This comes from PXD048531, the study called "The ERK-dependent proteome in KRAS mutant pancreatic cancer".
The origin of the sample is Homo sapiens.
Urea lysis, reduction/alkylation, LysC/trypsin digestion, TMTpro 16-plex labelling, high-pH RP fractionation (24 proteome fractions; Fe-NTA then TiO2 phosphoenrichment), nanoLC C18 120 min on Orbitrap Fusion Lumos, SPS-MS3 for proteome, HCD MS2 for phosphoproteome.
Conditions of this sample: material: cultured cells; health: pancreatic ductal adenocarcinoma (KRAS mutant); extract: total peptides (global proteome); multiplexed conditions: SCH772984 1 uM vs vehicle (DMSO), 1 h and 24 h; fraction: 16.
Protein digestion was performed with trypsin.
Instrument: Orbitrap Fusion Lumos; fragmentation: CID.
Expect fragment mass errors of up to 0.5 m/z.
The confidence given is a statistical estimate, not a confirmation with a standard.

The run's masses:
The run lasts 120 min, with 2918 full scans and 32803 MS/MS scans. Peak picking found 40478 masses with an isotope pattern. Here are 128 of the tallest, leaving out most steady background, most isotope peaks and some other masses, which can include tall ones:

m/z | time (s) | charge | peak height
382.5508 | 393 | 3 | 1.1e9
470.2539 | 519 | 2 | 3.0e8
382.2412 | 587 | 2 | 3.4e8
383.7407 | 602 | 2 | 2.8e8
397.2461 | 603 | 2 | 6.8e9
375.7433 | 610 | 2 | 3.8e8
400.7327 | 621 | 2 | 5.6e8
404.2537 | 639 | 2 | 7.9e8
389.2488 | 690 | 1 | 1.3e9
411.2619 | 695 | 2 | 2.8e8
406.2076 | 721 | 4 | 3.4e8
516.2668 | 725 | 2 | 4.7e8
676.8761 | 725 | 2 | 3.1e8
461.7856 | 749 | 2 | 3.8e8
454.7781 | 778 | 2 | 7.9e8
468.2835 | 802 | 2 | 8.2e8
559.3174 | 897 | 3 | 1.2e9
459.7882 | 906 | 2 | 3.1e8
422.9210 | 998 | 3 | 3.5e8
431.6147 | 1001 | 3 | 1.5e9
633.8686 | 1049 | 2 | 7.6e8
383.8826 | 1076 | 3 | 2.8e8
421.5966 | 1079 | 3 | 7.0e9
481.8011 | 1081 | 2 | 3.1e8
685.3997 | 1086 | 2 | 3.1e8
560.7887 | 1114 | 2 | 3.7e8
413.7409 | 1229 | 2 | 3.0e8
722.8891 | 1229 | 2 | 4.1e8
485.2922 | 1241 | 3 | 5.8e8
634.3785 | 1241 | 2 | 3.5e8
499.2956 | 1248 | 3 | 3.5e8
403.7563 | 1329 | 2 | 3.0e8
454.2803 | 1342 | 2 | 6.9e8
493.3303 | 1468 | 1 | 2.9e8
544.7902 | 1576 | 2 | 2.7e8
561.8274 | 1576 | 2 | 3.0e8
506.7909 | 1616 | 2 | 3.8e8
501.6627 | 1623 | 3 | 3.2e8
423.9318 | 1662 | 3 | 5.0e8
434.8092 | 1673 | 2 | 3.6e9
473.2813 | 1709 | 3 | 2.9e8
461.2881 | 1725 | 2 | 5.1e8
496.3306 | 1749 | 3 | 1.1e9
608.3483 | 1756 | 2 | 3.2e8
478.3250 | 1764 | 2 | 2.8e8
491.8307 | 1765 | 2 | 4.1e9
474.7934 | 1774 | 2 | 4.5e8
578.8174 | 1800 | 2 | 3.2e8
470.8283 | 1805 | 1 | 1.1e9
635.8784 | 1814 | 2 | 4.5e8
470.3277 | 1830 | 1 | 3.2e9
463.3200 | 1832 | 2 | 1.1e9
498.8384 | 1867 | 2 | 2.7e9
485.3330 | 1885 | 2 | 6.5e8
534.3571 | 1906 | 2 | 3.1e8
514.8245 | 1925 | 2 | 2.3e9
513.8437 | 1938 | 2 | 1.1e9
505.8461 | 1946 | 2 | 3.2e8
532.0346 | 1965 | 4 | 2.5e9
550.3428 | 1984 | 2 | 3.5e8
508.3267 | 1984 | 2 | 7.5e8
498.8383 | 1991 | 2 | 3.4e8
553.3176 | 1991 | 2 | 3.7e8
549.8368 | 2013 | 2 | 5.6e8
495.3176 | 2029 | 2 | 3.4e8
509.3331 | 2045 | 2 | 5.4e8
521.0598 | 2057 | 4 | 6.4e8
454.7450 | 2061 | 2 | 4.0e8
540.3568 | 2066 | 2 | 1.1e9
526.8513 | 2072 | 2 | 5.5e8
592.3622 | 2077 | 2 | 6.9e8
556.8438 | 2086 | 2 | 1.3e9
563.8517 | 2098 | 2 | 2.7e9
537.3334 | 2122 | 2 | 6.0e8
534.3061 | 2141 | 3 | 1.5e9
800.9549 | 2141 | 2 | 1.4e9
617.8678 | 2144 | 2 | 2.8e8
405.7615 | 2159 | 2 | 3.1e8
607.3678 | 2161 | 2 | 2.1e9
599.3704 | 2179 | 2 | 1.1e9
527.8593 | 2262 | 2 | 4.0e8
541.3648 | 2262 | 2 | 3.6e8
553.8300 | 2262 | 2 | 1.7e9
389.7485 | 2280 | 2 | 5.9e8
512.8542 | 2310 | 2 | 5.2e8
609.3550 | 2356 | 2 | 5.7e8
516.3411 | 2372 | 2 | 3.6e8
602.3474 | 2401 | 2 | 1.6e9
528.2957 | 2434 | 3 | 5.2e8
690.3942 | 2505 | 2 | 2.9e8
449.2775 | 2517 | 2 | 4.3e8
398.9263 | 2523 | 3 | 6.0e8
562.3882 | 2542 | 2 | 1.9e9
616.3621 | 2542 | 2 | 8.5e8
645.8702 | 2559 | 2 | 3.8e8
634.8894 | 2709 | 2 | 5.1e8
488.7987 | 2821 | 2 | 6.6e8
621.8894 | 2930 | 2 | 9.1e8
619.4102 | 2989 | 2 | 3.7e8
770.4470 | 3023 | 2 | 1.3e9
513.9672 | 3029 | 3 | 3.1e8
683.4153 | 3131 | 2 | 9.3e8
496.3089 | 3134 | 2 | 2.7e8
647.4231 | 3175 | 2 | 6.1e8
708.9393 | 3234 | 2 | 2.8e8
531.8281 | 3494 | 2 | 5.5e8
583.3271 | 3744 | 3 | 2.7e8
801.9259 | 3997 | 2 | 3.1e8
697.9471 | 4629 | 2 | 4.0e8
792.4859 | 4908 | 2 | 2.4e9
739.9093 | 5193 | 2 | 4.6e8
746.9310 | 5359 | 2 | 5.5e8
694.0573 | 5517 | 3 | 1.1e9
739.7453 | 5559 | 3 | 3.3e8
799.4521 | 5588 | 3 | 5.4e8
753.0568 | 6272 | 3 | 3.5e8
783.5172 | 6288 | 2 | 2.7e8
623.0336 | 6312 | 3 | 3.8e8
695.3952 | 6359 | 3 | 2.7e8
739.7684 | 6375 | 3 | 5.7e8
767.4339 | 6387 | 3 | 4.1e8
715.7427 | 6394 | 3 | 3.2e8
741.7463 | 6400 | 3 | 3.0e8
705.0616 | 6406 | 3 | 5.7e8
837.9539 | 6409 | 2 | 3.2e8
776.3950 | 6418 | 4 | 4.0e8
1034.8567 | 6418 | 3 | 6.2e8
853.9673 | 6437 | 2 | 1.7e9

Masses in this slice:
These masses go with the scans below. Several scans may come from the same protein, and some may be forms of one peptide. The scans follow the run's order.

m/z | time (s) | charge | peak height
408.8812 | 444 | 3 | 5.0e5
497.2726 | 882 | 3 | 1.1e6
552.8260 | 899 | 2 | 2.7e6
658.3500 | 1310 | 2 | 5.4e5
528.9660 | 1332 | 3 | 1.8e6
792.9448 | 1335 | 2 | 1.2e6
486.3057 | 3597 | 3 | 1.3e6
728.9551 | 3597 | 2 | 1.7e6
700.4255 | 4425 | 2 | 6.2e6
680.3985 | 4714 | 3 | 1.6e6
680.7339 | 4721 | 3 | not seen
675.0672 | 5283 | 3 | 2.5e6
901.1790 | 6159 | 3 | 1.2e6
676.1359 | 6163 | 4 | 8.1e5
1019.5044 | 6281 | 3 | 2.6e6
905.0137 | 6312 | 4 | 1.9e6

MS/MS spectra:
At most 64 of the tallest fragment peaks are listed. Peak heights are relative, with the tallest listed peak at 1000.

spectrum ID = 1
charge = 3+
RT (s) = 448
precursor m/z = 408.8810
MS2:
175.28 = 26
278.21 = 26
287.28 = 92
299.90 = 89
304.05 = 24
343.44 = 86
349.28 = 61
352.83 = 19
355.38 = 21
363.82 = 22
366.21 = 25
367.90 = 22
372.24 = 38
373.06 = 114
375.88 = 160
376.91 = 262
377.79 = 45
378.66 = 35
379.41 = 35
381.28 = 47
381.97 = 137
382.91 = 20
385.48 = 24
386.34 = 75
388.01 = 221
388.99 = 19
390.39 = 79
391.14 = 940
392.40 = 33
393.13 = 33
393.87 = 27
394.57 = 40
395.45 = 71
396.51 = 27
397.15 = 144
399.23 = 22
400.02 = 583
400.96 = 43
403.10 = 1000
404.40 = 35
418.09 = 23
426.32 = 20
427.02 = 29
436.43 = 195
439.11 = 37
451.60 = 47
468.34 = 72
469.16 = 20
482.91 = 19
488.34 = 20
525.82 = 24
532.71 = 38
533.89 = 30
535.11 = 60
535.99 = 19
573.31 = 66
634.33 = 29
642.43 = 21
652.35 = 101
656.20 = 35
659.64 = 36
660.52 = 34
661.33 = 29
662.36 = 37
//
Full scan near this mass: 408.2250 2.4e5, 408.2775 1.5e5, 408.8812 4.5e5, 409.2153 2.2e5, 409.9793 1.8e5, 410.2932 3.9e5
Ion assignments:
m/z 349.28: y3 +SSR
m/z 436.43: y4 +S
m/z 573.31: y5 +H
m/z 287.28: y5^2
m/z 468.34: b1 +(+304.21)-Y
m/z 652.35: b3 +PS
m/z 403.10: precursor-H2O^3
m/z 469.16: b1 M+1
First choice: (+304.21)-YPSHSSSR
Certainty: 75%

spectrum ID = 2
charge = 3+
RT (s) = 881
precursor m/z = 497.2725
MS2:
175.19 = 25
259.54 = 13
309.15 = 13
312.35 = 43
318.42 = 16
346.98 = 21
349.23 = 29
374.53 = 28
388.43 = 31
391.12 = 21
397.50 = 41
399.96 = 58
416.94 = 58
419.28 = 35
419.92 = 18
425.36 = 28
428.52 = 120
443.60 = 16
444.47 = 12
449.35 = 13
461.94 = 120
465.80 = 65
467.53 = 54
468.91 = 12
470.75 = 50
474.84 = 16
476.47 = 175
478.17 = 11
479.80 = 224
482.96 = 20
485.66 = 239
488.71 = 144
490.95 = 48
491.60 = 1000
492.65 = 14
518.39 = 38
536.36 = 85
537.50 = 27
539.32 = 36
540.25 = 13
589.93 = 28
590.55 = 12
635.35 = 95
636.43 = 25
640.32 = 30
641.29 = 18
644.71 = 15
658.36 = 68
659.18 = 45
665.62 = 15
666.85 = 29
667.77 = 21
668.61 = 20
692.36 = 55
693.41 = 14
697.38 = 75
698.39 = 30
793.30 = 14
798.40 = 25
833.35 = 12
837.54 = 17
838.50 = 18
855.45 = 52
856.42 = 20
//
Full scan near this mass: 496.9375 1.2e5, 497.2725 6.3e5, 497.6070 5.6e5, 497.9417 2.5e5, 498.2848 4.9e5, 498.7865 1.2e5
Ion assignments:
m/z 175.19: y1 +R
m/z 425.36: y3 +LH
m/z 539.32: y4 +N
m/z 640.32: y5 +T
m/z 697.38: y6 +G
m/z 349.23: y6^2
m/z 798.40: y7 +T
m/z 399.96: y7^2
m/z 855.45: y8 +G
m/z 428.52: y8^2
m/z 536.36: b3 +(+304.21)-GSS
m/z 635.35: b4 +V
m/z 692.36: b5 +G
m/z 476.47: b8^2 +TGT
m/z 589.93: b10^2 +NL
m/z 658.36: b11^2 +H
m/z 491.60: precursor-H2O^3
m/z 537.50: b3 M+1
m/z 540.25: y4 M+1
m/z 636.43: b4 M+1
m/z 693.41: b5 M+1
m/z 698.39: y6 M+1
m/z 856.42: y8 M+1
First choice: (+304.21)-GSSVGTGTNLHR
Certainty: 99%

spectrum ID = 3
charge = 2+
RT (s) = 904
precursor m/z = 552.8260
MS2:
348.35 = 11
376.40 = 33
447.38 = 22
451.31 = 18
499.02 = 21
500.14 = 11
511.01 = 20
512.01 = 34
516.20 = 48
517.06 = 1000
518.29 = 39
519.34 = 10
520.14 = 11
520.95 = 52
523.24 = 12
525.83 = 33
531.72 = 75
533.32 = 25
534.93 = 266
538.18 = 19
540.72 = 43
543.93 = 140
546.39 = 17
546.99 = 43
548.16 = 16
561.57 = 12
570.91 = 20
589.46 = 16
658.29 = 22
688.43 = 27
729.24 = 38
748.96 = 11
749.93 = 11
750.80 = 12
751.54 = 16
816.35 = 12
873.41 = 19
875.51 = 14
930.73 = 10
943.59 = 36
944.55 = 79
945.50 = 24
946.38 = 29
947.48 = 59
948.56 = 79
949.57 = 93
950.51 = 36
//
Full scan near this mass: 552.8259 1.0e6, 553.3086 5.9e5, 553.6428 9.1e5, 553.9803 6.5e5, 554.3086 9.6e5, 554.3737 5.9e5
Ion assignments:
m/z 516.20: y5
m/z 658.29: y7 +AA
m/z 729.24: y8 +A
m/z 376.40: b1 +(+304.21)-A
m/z 447.38: b2 +A
m/z 688.43: b5 +AAV
m/z 543.93: precursor-H2O^2
First choice: (+304.21)-AAAAVQGGR
Certainty: 90%

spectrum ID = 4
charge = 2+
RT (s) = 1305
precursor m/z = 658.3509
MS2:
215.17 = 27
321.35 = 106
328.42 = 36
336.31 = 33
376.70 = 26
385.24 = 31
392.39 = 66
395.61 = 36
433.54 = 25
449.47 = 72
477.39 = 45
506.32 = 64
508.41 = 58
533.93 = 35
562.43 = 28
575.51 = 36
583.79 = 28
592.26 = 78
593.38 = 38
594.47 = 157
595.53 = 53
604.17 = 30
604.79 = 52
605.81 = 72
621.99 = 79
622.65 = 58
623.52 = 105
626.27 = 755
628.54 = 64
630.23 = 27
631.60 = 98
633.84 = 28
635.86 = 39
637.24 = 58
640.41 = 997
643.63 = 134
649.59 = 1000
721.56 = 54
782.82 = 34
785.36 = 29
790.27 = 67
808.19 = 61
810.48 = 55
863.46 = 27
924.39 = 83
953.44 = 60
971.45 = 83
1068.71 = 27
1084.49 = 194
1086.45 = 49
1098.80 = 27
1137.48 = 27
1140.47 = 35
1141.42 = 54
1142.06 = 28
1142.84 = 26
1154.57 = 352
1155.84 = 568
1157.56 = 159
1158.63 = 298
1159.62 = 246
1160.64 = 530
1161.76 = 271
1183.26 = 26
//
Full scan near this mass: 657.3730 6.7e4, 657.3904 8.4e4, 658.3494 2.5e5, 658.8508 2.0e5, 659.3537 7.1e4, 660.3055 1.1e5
Ion assignments:
m/z 810.48: y7
m/z 924.39: y8 +N
m/z 392.39: b1 +(+304.21)-S
m/z 506.32: b2 +N
m/z 971.45: b6
m/z 1084.49: b7 +I
m/z 1141.42: b8 +G
m/z 215.17: y2-NH3
m/z 790.27: b5-H2O
m/z 953.44: b6-H2O
m/z 649.59: precursor-H2O^2
First choice: (+304.21)-SNSQSYIGR
Certainty: 99%

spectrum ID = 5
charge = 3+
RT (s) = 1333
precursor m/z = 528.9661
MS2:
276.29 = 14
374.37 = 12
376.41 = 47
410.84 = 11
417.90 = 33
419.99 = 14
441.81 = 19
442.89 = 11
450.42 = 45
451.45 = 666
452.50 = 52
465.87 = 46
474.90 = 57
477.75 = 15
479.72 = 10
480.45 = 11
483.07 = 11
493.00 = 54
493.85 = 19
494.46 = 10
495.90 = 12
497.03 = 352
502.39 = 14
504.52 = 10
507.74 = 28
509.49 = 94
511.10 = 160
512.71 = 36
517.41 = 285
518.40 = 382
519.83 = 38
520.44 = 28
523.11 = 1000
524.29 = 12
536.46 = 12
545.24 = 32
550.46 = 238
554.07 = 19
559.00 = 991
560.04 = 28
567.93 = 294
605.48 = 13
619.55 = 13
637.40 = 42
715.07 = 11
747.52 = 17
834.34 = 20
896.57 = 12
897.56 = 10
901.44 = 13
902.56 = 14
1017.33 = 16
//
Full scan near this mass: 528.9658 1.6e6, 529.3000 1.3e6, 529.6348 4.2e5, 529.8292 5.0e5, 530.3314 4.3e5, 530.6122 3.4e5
Ion assignments:
m/z 451.45: y1 +K(+304.21)
m/z 550.46: y2 +V
m/z 637.40: y3 +S
m/z 834.34: b5
m/z 417.90: b5^2
m/z 474.90: b6^2 +N
m/z 518.40: b7^2 +S
m/z 567.93: b8^2 +V
m/z 465.87: b6-H2O^2
m/z 509.49: b7-H2O^2
m/z 559.00: b8-H2O^2
m/z 523.11: precursor-H2O^3
m/z 452.50: y1 M+1
First choice: (+304.21)-AQENSNSVK(+304.21)
Certainty: 99%

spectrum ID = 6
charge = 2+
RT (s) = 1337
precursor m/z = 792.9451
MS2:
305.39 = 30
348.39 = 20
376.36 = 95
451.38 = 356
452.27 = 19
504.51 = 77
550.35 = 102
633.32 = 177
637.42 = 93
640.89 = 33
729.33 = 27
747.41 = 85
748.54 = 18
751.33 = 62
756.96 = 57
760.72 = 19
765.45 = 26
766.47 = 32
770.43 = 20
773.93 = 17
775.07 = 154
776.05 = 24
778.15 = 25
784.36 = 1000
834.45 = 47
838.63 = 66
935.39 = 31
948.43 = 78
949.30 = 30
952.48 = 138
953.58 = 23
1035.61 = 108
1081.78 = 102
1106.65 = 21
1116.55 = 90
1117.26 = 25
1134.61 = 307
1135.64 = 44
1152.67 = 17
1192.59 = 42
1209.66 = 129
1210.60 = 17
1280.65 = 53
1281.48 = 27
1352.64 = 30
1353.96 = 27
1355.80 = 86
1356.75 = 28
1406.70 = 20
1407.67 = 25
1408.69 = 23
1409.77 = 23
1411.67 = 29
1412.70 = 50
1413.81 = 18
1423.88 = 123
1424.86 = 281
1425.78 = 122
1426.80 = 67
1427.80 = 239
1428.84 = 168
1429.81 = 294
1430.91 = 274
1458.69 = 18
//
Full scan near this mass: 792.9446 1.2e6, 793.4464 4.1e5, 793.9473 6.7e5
The same neutral mass as scan 5, at another charge and at about the same time. Shared peaks include scan 5's b5, y1, y2 and y3.
Ion assignments:
m/z 451.38: y1 +K(+304.21)
m/z 550.35: y2 +V
m/z 637.42: y3 +S
m/z 751.33: y4 +N
m/z 838.63: y5 +S
m/z 952.48: y6 +N
m/z 1081.78: y7 +E
m/z 1209.66: y8 +Q
m/z 376.36: b1 +(+304.21)-A
m/z 504.51: b2 +Q
m/z 633.32: b3 +E
m/z 747.41: b4 +N
m/z 834.45: b5 +S
m/z 948.43: b6 +N
m/z 1035.61: b7 +S
m/z 1134.61: b8 +V
m/z 935.39: y6-NH3
m/z 1192.59: y8-NH3
m/z 729.33: b4-H2O
m/z 1116.55: b8-H2O
m/z 348.39: a1
m/z 1106.65: a8
m/z 784.36: precursor-H2O^2
m/z 452.27: y1 M+1
m/z 748.54: b4 M+1
m/z 949.30: b6 M+1
m/z 953.58: y6 M+1
m/z 1135.64: b8 M+1
m/z 1210.60: y8 M+1
First choice: (+304.21)-AQENSNSVK(+304.21)
Certainty: 99%

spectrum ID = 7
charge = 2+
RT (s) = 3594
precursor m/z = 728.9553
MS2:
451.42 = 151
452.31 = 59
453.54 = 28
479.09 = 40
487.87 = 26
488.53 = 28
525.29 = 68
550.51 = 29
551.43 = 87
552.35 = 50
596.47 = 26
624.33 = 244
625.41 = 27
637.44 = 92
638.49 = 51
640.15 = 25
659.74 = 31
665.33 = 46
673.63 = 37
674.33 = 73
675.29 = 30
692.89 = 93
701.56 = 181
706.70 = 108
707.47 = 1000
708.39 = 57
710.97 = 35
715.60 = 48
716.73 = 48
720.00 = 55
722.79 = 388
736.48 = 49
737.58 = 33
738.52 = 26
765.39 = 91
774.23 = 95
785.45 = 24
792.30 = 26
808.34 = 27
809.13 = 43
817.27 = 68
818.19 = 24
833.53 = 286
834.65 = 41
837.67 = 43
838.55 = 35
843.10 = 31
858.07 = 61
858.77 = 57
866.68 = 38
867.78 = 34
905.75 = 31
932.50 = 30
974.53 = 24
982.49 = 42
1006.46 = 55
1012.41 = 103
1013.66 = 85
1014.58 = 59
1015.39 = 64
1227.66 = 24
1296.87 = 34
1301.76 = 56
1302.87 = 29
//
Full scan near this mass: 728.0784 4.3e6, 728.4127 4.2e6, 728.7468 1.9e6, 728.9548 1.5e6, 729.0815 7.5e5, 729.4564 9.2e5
Ion assignments:
m/z 451.42: y1 +K(+304.21)
m/z 736.48: y4 +ATI
m/z 833.53: y5 +P
m/z 525.29: b2 +(+304.21)-GY
m/z 624.33: b3 +V
m/z 452.31: y1 M+1
m/z 625.41: b3 M+1
m/z 834.65: y5 M+1
First choice: (+304.21)-GYVPATIK(+304.21)
Certainty: 95%

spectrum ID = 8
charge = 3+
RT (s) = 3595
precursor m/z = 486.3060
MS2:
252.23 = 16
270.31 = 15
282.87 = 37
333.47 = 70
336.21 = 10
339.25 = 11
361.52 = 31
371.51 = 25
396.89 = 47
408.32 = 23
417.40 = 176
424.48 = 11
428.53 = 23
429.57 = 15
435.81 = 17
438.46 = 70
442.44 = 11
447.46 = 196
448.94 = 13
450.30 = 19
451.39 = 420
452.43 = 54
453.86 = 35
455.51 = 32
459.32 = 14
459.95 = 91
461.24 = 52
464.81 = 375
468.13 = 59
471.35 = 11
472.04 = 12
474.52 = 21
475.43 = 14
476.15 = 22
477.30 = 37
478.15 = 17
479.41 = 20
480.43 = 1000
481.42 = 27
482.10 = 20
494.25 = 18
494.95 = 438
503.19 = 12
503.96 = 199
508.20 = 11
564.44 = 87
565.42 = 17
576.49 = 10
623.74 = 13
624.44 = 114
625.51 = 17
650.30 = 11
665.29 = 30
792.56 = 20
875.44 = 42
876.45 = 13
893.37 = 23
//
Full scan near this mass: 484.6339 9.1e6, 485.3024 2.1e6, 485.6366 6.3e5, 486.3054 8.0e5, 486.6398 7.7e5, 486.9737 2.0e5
Ion assignments:
m/z 451.39: y1 +K(+304.21)
m/z 564.44: y2 +I
m/z 282.87: y2^2
m/z 665.29: y3 +T
m/z 333.47: y3^2
m/z 417.40: y5^2 +PA
m/z 624.44: b3 +(+304.21)-GYV
m/z 361.52: b4^2 +P
m/z 396.89: b5^2 +A
m/z 893.37: b6 +T
m/z 447.46: b6^2
m/z 503.96: b7^2 +I
m/z 438.46: b6-H2O^2
m/z 494.95: b7-H2O^2
m/z 480.43: precursor-H2O^3
m/z 452.43: y1 M+1
m/z 565.42: y2 M+1
m/z 625.51: b3 M+1
First choice: (+304.21)-GYVPATIK(+304.21)
Certainty: 90%

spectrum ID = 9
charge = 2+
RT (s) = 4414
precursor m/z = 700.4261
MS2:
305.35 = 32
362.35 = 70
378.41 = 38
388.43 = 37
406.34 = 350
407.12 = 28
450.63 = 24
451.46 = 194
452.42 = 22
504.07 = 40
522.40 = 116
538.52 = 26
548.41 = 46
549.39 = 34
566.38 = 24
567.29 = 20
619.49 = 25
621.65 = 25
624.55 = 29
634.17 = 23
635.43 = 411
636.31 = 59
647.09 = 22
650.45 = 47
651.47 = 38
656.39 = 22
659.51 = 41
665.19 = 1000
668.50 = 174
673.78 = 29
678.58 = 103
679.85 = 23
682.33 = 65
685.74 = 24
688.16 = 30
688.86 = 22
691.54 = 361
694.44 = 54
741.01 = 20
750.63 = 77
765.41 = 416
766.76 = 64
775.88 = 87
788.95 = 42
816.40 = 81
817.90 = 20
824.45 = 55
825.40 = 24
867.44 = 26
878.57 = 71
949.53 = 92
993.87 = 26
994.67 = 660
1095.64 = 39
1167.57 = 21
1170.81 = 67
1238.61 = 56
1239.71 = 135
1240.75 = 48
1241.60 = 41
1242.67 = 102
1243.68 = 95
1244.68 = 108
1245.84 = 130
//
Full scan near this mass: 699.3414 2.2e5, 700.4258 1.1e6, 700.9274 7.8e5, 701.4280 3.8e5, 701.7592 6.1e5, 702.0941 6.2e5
Ion assignments:
m/z 451.46: y1 +K(+304.21)
m/z 522.40: y2 +A
m/z 635.43: y3 +L
m/z 750.63: y4 +D
m/z 994.67: y6 +PF
m/z 406.34: b1 +(+304.21)-T
m/z 650.45: b3 +PF
m/z 765.41: b4 +D
m/z 878.57: b5 +L
m/z 949.53: b6 +A
m/z 378.41: a1
m/z 691.54: precursor-H2O^2
m/z 452.42: y1 M+1
m/z 636.31: y3 M+1
First choice: (+304.21)-TPFDLAK(+304.21)
Certainty: 70%

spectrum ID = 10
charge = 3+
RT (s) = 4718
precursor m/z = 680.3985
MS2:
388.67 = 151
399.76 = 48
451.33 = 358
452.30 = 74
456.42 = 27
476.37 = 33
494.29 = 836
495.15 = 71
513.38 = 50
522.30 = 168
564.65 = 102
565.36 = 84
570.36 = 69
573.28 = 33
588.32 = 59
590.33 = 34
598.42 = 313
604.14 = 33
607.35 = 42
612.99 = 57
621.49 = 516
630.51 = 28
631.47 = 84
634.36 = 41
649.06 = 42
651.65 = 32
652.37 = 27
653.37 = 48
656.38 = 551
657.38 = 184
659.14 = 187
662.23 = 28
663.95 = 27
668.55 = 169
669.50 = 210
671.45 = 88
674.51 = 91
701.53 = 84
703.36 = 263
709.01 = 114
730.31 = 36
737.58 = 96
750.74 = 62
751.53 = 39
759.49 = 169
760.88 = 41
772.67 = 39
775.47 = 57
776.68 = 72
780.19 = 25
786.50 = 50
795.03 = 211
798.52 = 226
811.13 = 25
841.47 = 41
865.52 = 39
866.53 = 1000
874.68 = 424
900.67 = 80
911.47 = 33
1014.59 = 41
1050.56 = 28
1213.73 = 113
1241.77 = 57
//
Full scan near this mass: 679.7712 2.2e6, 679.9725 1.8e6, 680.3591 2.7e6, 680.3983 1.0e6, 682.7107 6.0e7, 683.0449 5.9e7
Ion assignments:
m/z 451.33: y1 +K(+304.21)
m/z 522.30: y2 +A
m/z 669.50: y3 +M(+15.99)
m/z 798.52: y4 +E
m/z 399.76: y4^2
m/z 911.47: y5 +I
m/z 456.42: y5^2
m/z 513.38: y6^2 +N
m/z 634.36: y8^2 +QN
m/z 701.53: b4
m/z 772.67: b5 +A
m/z 900.67: b6 +Q
m/z 1014.59: b7 +N
m/z 1241.77: b9 +NI
m/z 621.49: b9^2
m/z 759.49: b11^2 +EM(+15.99)
m/z 795.03: b12^2 +A
m/z 652.37: y3-NH3
m/z 674.51: precursor-H2O^3
m/z 452.30: y1 M+1
First choice: (+304.21)-ALVIAQNNIEM(+15.99)AK(+304.21)
Certainty: 99%

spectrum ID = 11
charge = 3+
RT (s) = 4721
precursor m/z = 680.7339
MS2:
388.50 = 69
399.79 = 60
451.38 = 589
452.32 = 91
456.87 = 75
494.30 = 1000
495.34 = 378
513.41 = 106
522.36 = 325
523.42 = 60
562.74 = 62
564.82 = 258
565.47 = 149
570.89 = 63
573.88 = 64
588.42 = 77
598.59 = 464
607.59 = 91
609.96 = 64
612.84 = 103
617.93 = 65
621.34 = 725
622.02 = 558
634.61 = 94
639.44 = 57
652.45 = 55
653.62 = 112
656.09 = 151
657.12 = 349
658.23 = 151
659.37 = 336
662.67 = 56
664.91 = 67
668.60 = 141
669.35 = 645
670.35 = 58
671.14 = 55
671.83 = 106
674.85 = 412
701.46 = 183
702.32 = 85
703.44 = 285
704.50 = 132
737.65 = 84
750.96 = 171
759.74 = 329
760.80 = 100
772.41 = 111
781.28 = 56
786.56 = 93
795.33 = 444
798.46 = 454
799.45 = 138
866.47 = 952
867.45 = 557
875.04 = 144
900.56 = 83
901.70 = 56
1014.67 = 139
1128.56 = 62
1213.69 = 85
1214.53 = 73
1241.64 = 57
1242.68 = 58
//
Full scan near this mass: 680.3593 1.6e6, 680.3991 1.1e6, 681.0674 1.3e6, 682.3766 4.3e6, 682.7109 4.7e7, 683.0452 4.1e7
Ion assignments:
m/z 451.38: y1 +K(+304.21)
m/z 522.36: y2 +A
m/z 669.35: y3 +M(+15.99)
m/z 798.46: y4 +E
m/z 399.79: y4^2
m/z 513.41: y6^2 +NI
m/z 634.61: y8^2 +QN
m/z 588.42: b3 +(+304.21)-ALV
m/z 701.46: b4 +I
m/z 772.41: b5 +A
m/z 900.56: b6 +Q
m/z 1014.67: b7 +N
m/z 1128.56: b8 +N
m/z 564.82: b8^2
m/z 1241.64: b9 +I
m/z 621.34: b9^2
m/z 759.74: b11^2 +EM(+15.99)
m/z 795.33: b12^2 +A
m/z 652.45: y3-NH3
m/z 452.32: y1 M+1
m/z 523.42: y2 M+1
m/z 670.35: y3 M+1
m/z 702.32: b4 M+1
m/z 799.45: y4 M+1
m/z 901.70: b6 M+1
First choice: (+304.21)-ALVIAQNNIEM(+15.99)AK(+304.21) picked at isotope +1
Certainty: 99%

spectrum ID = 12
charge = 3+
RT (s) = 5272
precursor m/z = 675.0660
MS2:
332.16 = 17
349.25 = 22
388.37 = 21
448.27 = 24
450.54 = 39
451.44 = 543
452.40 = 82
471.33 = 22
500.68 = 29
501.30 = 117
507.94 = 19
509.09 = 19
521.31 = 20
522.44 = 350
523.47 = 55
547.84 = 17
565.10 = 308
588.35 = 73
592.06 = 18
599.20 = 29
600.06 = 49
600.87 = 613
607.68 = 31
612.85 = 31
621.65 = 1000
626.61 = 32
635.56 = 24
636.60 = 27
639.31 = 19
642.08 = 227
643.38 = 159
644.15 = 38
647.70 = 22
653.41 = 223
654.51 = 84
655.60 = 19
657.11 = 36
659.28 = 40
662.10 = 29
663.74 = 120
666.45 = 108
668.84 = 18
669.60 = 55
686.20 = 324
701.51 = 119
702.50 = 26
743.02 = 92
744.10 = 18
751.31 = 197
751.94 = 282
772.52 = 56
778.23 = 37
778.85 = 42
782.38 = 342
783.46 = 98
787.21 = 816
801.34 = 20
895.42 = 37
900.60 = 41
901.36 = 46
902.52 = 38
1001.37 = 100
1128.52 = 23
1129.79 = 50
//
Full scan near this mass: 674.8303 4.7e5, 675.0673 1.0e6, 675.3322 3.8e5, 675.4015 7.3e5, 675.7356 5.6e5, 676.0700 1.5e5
Against scan 10, this peptide measures about 16.00 Da lighter. The peaks in common include scan 10's b4, b5, b6, b9^2, y1 and y2. Shifted by that mass, divided by the ion's charge: scan 10's b11^2 to 751.31, b12^2 to 787.21, y3 to 653.41, y4 to 782.38, y5 to 895.42.
Ion assignments:
m/z 451.44: y1 +K(+304.21)
m/z 522.44: y2 +A
m/z 653.41: y3 +M
m/z 782.38: y4 +E
m/z 895.42: y5 +I
m/z 448.27: y5^2
m/z 626.61: y8^2 +QNN
m/z 662.10: y9^2 +A
m/z 588.35: b3 +(+304.21)-ALV
m/z 701.51: b4 +I
m/z 772.52: b5 +A
m/z 900.60: b6 +Q
m/z 565.10: b8^2 +NN
m/z 621.65: b9^2 +I
m/z 686.20: b10^2 +E
m/z 751.31: b11^2 +M
m/z 787.21: b12^2 +A
m/z 471.33: b2-H2O
m/z 452.40: y1 M+1
m/z 523.47: y2 M+1
m/z 654.51: y3 M+1
m/z 702.50: b4 M+1
m/z 783.46: y4 M+1
First choice: (+304.21)-ALVIAQNNIEMAK(+304.21)
Certainty: 99%

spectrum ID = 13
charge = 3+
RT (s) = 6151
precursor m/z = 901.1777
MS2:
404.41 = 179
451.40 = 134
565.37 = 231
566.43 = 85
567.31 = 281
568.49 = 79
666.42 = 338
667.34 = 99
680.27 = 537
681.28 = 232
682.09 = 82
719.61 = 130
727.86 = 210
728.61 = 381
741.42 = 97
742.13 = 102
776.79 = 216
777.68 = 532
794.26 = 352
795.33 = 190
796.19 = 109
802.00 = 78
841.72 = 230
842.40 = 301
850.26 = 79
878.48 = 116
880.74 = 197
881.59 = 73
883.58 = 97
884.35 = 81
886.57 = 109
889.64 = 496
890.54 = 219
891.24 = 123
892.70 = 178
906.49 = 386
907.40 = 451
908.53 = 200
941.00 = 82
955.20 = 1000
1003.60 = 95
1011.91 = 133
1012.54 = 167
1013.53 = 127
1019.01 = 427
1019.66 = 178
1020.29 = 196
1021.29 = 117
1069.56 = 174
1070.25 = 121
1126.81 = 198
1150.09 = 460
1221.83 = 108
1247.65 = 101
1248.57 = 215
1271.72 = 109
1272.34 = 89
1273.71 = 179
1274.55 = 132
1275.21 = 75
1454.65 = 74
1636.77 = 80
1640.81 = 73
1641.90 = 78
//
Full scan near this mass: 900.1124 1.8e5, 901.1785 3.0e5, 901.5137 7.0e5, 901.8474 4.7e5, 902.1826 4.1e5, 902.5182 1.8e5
Ion assignments:
m/z 451.40: y1 +K(+304.21)
m/z 565.37: y2 +N
m/z 666.42: y3 +T
m/z 794.26: y4 +Q
m/z 907.40: y5 +I
m/z 1454.65: y10
m/z 727.86: y10^2
m/z 850.26: y12^2 +PF
m/z 1011.91: y15^2 +PEP
m/z 1150.09: y17^2 +YL
m/z 404.41: b1 +(+304.21)-V
m/z 567.31: b2 +Y
m/z 680.27: b3 +L
m/z 906.49: b5 +PE
m/z 1247.65: b8 +PPF
m/z 741.42: b10^2 +PH
m/z 776.79: b11^2 +A
m/z 1019.01: b15^2
m/z 1069.56: b16^2 +T
m/z 878.48: a5
m/z 841.72: b12^2 or y12-NH3^2
m/z 1003.60: b6 or y6-NH3
m/z 566.43: y2 M+1
m/z 568.49: b2 M+1
m/z 667.34: y3 M+1
m/z 681.28: b3 M+1
m/z 795.33: y4 M+1
m/z 908.53: y5 M+1
First choice: (+304.21)-VYLPEPPFPHAELIQTNK(+304.21)
Certainty: 99%

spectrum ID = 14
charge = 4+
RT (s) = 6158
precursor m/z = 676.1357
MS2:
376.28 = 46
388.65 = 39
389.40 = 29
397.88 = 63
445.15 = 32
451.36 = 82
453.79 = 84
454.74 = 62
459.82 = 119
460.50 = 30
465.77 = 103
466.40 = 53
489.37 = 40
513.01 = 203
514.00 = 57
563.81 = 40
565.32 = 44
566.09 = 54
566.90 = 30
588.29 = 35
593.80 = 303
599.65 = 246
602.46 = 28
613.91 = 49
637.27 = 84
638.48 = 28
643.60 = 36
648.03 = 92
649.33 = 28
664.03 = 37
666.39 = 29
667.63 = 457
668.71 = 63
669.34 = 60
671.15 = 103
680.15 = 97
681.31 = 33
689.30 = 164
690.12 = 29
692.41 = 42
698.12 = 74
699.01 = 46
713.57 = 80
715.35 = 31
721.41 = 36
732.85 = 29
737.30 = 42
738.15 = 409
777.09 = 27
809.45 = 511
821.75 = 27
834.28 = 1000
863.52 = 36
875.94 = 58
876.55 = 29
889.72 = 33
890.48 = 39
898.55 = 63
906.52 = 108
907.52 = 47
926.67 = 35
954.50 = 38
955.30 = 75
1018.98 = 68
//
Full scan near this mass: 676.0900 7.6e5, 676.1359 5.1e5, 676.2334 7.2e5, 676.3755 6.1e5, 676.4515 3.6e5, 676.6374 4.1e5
Same neutral mass as scan 13, at another charge and at about the same time. The peaks in common include that scan's b5, y1, y2 and y3.
Ion assignments:
m/z 451.36: y1 +K(+304.21)
m/z 565.32: y2 +N
m/z 666.39: y3 +T
m/z 599.65: y13^3
m/z 906.52: b5
m/z 376.28: a1
First choice: (+304.21)-VYLPEPPFPHAELIQTNK(+304.21)
Certainty: 98%

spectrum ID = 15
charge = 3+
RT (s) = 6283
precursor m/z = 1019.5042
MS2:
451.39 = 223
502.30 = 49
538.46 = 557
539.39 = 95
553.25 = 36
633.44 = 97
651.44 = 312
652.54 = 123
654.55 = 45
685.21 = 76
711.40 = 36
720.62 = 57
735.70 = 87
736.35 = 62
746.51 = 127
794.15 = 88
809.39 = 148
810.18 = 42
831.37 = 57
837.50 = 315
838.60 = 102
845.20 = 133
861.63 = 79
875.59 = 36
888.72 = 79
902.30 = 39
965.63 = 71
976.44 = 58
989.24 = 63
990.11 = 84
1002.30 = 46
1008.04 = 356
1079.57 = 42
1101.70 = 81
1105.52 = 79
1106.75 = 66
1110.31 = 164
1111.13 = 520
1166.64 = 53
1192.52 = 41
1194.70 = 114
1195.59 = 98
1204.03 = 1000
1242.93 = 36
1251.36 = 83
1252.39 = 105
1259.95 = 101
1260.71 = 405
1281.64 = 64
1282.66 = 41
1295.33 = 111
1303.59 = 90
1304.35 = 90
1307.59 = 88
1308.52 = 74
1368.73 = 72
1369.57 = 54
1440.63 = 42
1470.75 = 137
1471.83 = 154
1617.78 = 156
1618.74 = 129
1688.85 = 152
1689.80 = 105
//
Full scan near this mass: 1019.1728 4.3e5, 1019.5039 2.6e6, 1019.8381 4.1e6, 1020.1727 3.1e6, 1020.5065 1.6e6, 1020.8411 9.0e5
Ion assignments:
m/z 451.39: y1 +K(+304.21)
m/z 538.46: y2 +S
m/z 651.44: y3 +L
m/z 837.50: y4 +W
m/z 965.63: y5 +Q
m/z 1079.57: y6 +N
m/z 1166.64: y7 +S
m/z 1281.64: y8 +D
m/z 1368.73: y9 +S
m/z 720.62: y10^2 +A
m/z 794.15: y11^2 +F
m/z 875.59: y12^2 +Y
m/z 633.44: b3 +(+304.21)-TQV
m/z 746.51: b4 +I
m/z 861.63: b5 +D
m/z 1105.52: b7 +DE
m/z 1192.52: b8 +S
m/z 1307.59: b9 +D
m/z 1470.75: b10 +Y
m/z 735.70: b10^2
m/z 1617.78: b11 +F
m/z 809.39: b11^2
m/z 1688.85: b12 +A
m/z 845.20: b12^2
m/z 888.72: b13^2 +S
m/z 1204.03: b18^2
m/z 1259.95: b19^2 +L
m/z 1303.59: b20^2 +S
m/z 711.40: y10-H2O^2
m/z 1101.70: b17-H2O^2
m/z 1194.70: b18-H2O^2
m/z 1251.36: b19-H2O^2
m/z 539.39: y2 M+1
m/z 652.54: y3 M+1
m/z 838.60: y4 M+1
m/z 1282.66: y8 M+1
m/z 1308.52: b9 M+1
m/z 1369.57: y9 M+1
m/z 1471.83: b10 M+1
m/z 1618.74: b11 M+1
m/z 1689.80: b12 M+1
First choice: (+304.21)-TQVIDDESDYFASDSNQWLSK(+304.21)
Certainty: 99%

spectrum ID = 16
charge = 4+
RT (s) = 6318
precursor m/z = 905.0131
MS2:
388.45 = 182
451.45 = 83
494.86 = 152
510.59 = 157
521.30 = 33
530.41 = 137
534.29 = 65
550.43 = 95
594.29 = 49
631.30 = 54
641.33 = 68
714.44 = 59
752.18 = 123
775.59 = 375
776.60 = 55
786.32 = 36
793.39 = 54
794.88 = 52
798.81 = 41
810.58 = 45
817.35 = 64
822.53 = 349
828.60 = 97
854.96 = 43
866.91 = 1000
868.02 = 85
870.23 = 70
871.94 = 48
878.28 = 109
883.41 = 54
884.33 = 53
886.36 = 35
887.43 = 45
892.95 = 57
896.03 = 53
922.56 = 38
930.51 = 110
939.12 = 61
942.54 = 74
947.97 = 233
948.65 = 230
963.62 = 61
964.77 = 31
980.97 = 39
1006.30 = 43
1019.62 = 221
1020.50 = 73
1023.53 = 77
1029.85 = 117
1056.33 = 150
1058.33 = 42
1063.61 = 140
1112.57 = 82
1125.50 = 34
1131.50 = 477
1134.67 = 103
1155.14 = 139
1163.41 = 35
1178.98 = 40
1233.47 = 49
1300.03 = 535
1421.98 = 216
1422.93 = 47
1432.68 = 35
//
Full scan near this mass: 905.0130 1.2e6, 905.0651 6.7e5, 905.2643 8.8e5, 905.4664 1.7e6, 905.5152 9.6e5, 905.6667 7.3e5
Ion assignments:
m/z 451.45: y1 +K(+304.21)
m/z 550.43: y2 +V
m/z 775.59: y4 +PQ
m/z 388.45: y4^2
m/z 922.56: y5 +F
m/z 1019.62: y6 +P
m/z 510.59: y6^2
m/z 1134.67: y7 +D
m/z 631.30: b3 +(+304.21)-NIV
m/z 752.18: b14^3
m/z 1163.41: b15^2 +A
m/z 828.60: b17^3 +SA
m/z 1300.03: b18^2 +D
m/z 866.91: b18^3
m/z 1421.98: b20^2 +PF
m/z 1056.33: b23^3 +PQV
m/z 776.60: y4 M+1
m/z 1020.50: y6 M+1
First choice: (+304.21)-NIVHC(+57.02)DLK(+304.21)PENVLLASADPFPQVK(+304.21)
Certainty: 99%

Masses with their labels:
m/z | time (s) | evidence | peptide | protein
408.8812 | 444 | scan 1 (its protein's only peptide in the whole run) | (+304.21)-YPSHSSSR (uncertain) | DENND2B, if the peptide is right (rests on one peptide)
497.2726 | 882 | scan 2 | (+304.21)-GSSVGTGTNLHR | PRKD1
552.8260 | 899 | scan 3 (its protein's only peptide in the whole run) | (+304.21)-AAAAVQGGR | SPCS2 (rests on one peptide)
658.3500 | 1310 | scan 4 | (+304.21)-SNSQSYIGR | PRKD1
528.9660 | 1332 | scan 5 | (+304.21)-AQENSNSVK(+304.21) | TRIP4
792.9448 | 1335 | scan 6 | (+304.21)-AQENSNSVK(+304.21) | TRIP4
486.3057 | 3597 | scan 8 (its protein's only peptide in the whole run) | (+304.21)-GYVPATIK(+304.21) | STAT6 (rests on one peptide)
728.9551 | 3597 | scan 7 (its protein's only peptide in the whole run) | (+304.21)-GYVPATIK(+304.21) | STAT6 (rests on one peptide)
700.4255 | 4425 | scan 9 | (+304.21)-TPFDLAK(+304.21) (uncertain) | TRIP4, if the peptide is right
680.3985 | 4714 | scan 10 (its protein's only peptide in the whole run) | (+304.21)-ALVIAQNNIEM(+15.99)AK(+304.21) | CBL (rests on one peptide)
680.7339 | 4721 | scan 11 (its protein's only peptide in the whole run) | (+304.21)-ALVIAQNNIEM(+15.99)AK(+304.21) picked at isotope +1 | CBL (rests on one peptide)
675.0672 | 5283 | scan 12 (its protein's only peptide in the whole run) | (+304.21)-ALVIAQNNIEMAK(+304.21) | CBL (rests on one peptide)
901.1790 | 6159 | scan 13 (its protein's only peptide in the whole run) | (+304.21)-VYLPEPPFPHAELIQTNK(+304.21) | INTS9 (rests on one peptide)
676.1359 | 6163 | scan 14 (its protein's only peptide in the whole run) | (+304.21)-VYLPEPPFPHAELIQTNK(+304.21) | INTS9 (rests on one peptide)
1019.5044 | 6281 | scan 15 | (+304.21)-TQVIDDESDYFASDSNQWLSK(+304.21) | TRIP4
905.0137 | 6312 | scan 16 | (+304.21)-NIVHC(+57.02)DLK(+304.21)PENVLLASADPFPQVK(+304.21) | PRKD1 (or a close relative)

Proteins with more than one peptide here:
- Scans 2, 4 and 16: 3 peptides of Serine/threonine-protein kinase D1 (PRKD1, Q15139). These scans cover residues 247-255, 547-558 and 701-724 of its 912 residues. 1 of the peptides could also come from a close relative.
- Scans 5, 6 and 15: 2 peptides of Activating signal cointegrator 1 (TRIP4, Q15650). These scans cover residues 136-144 and 280-300 of its 581 residues. Scan 9 may belong here too.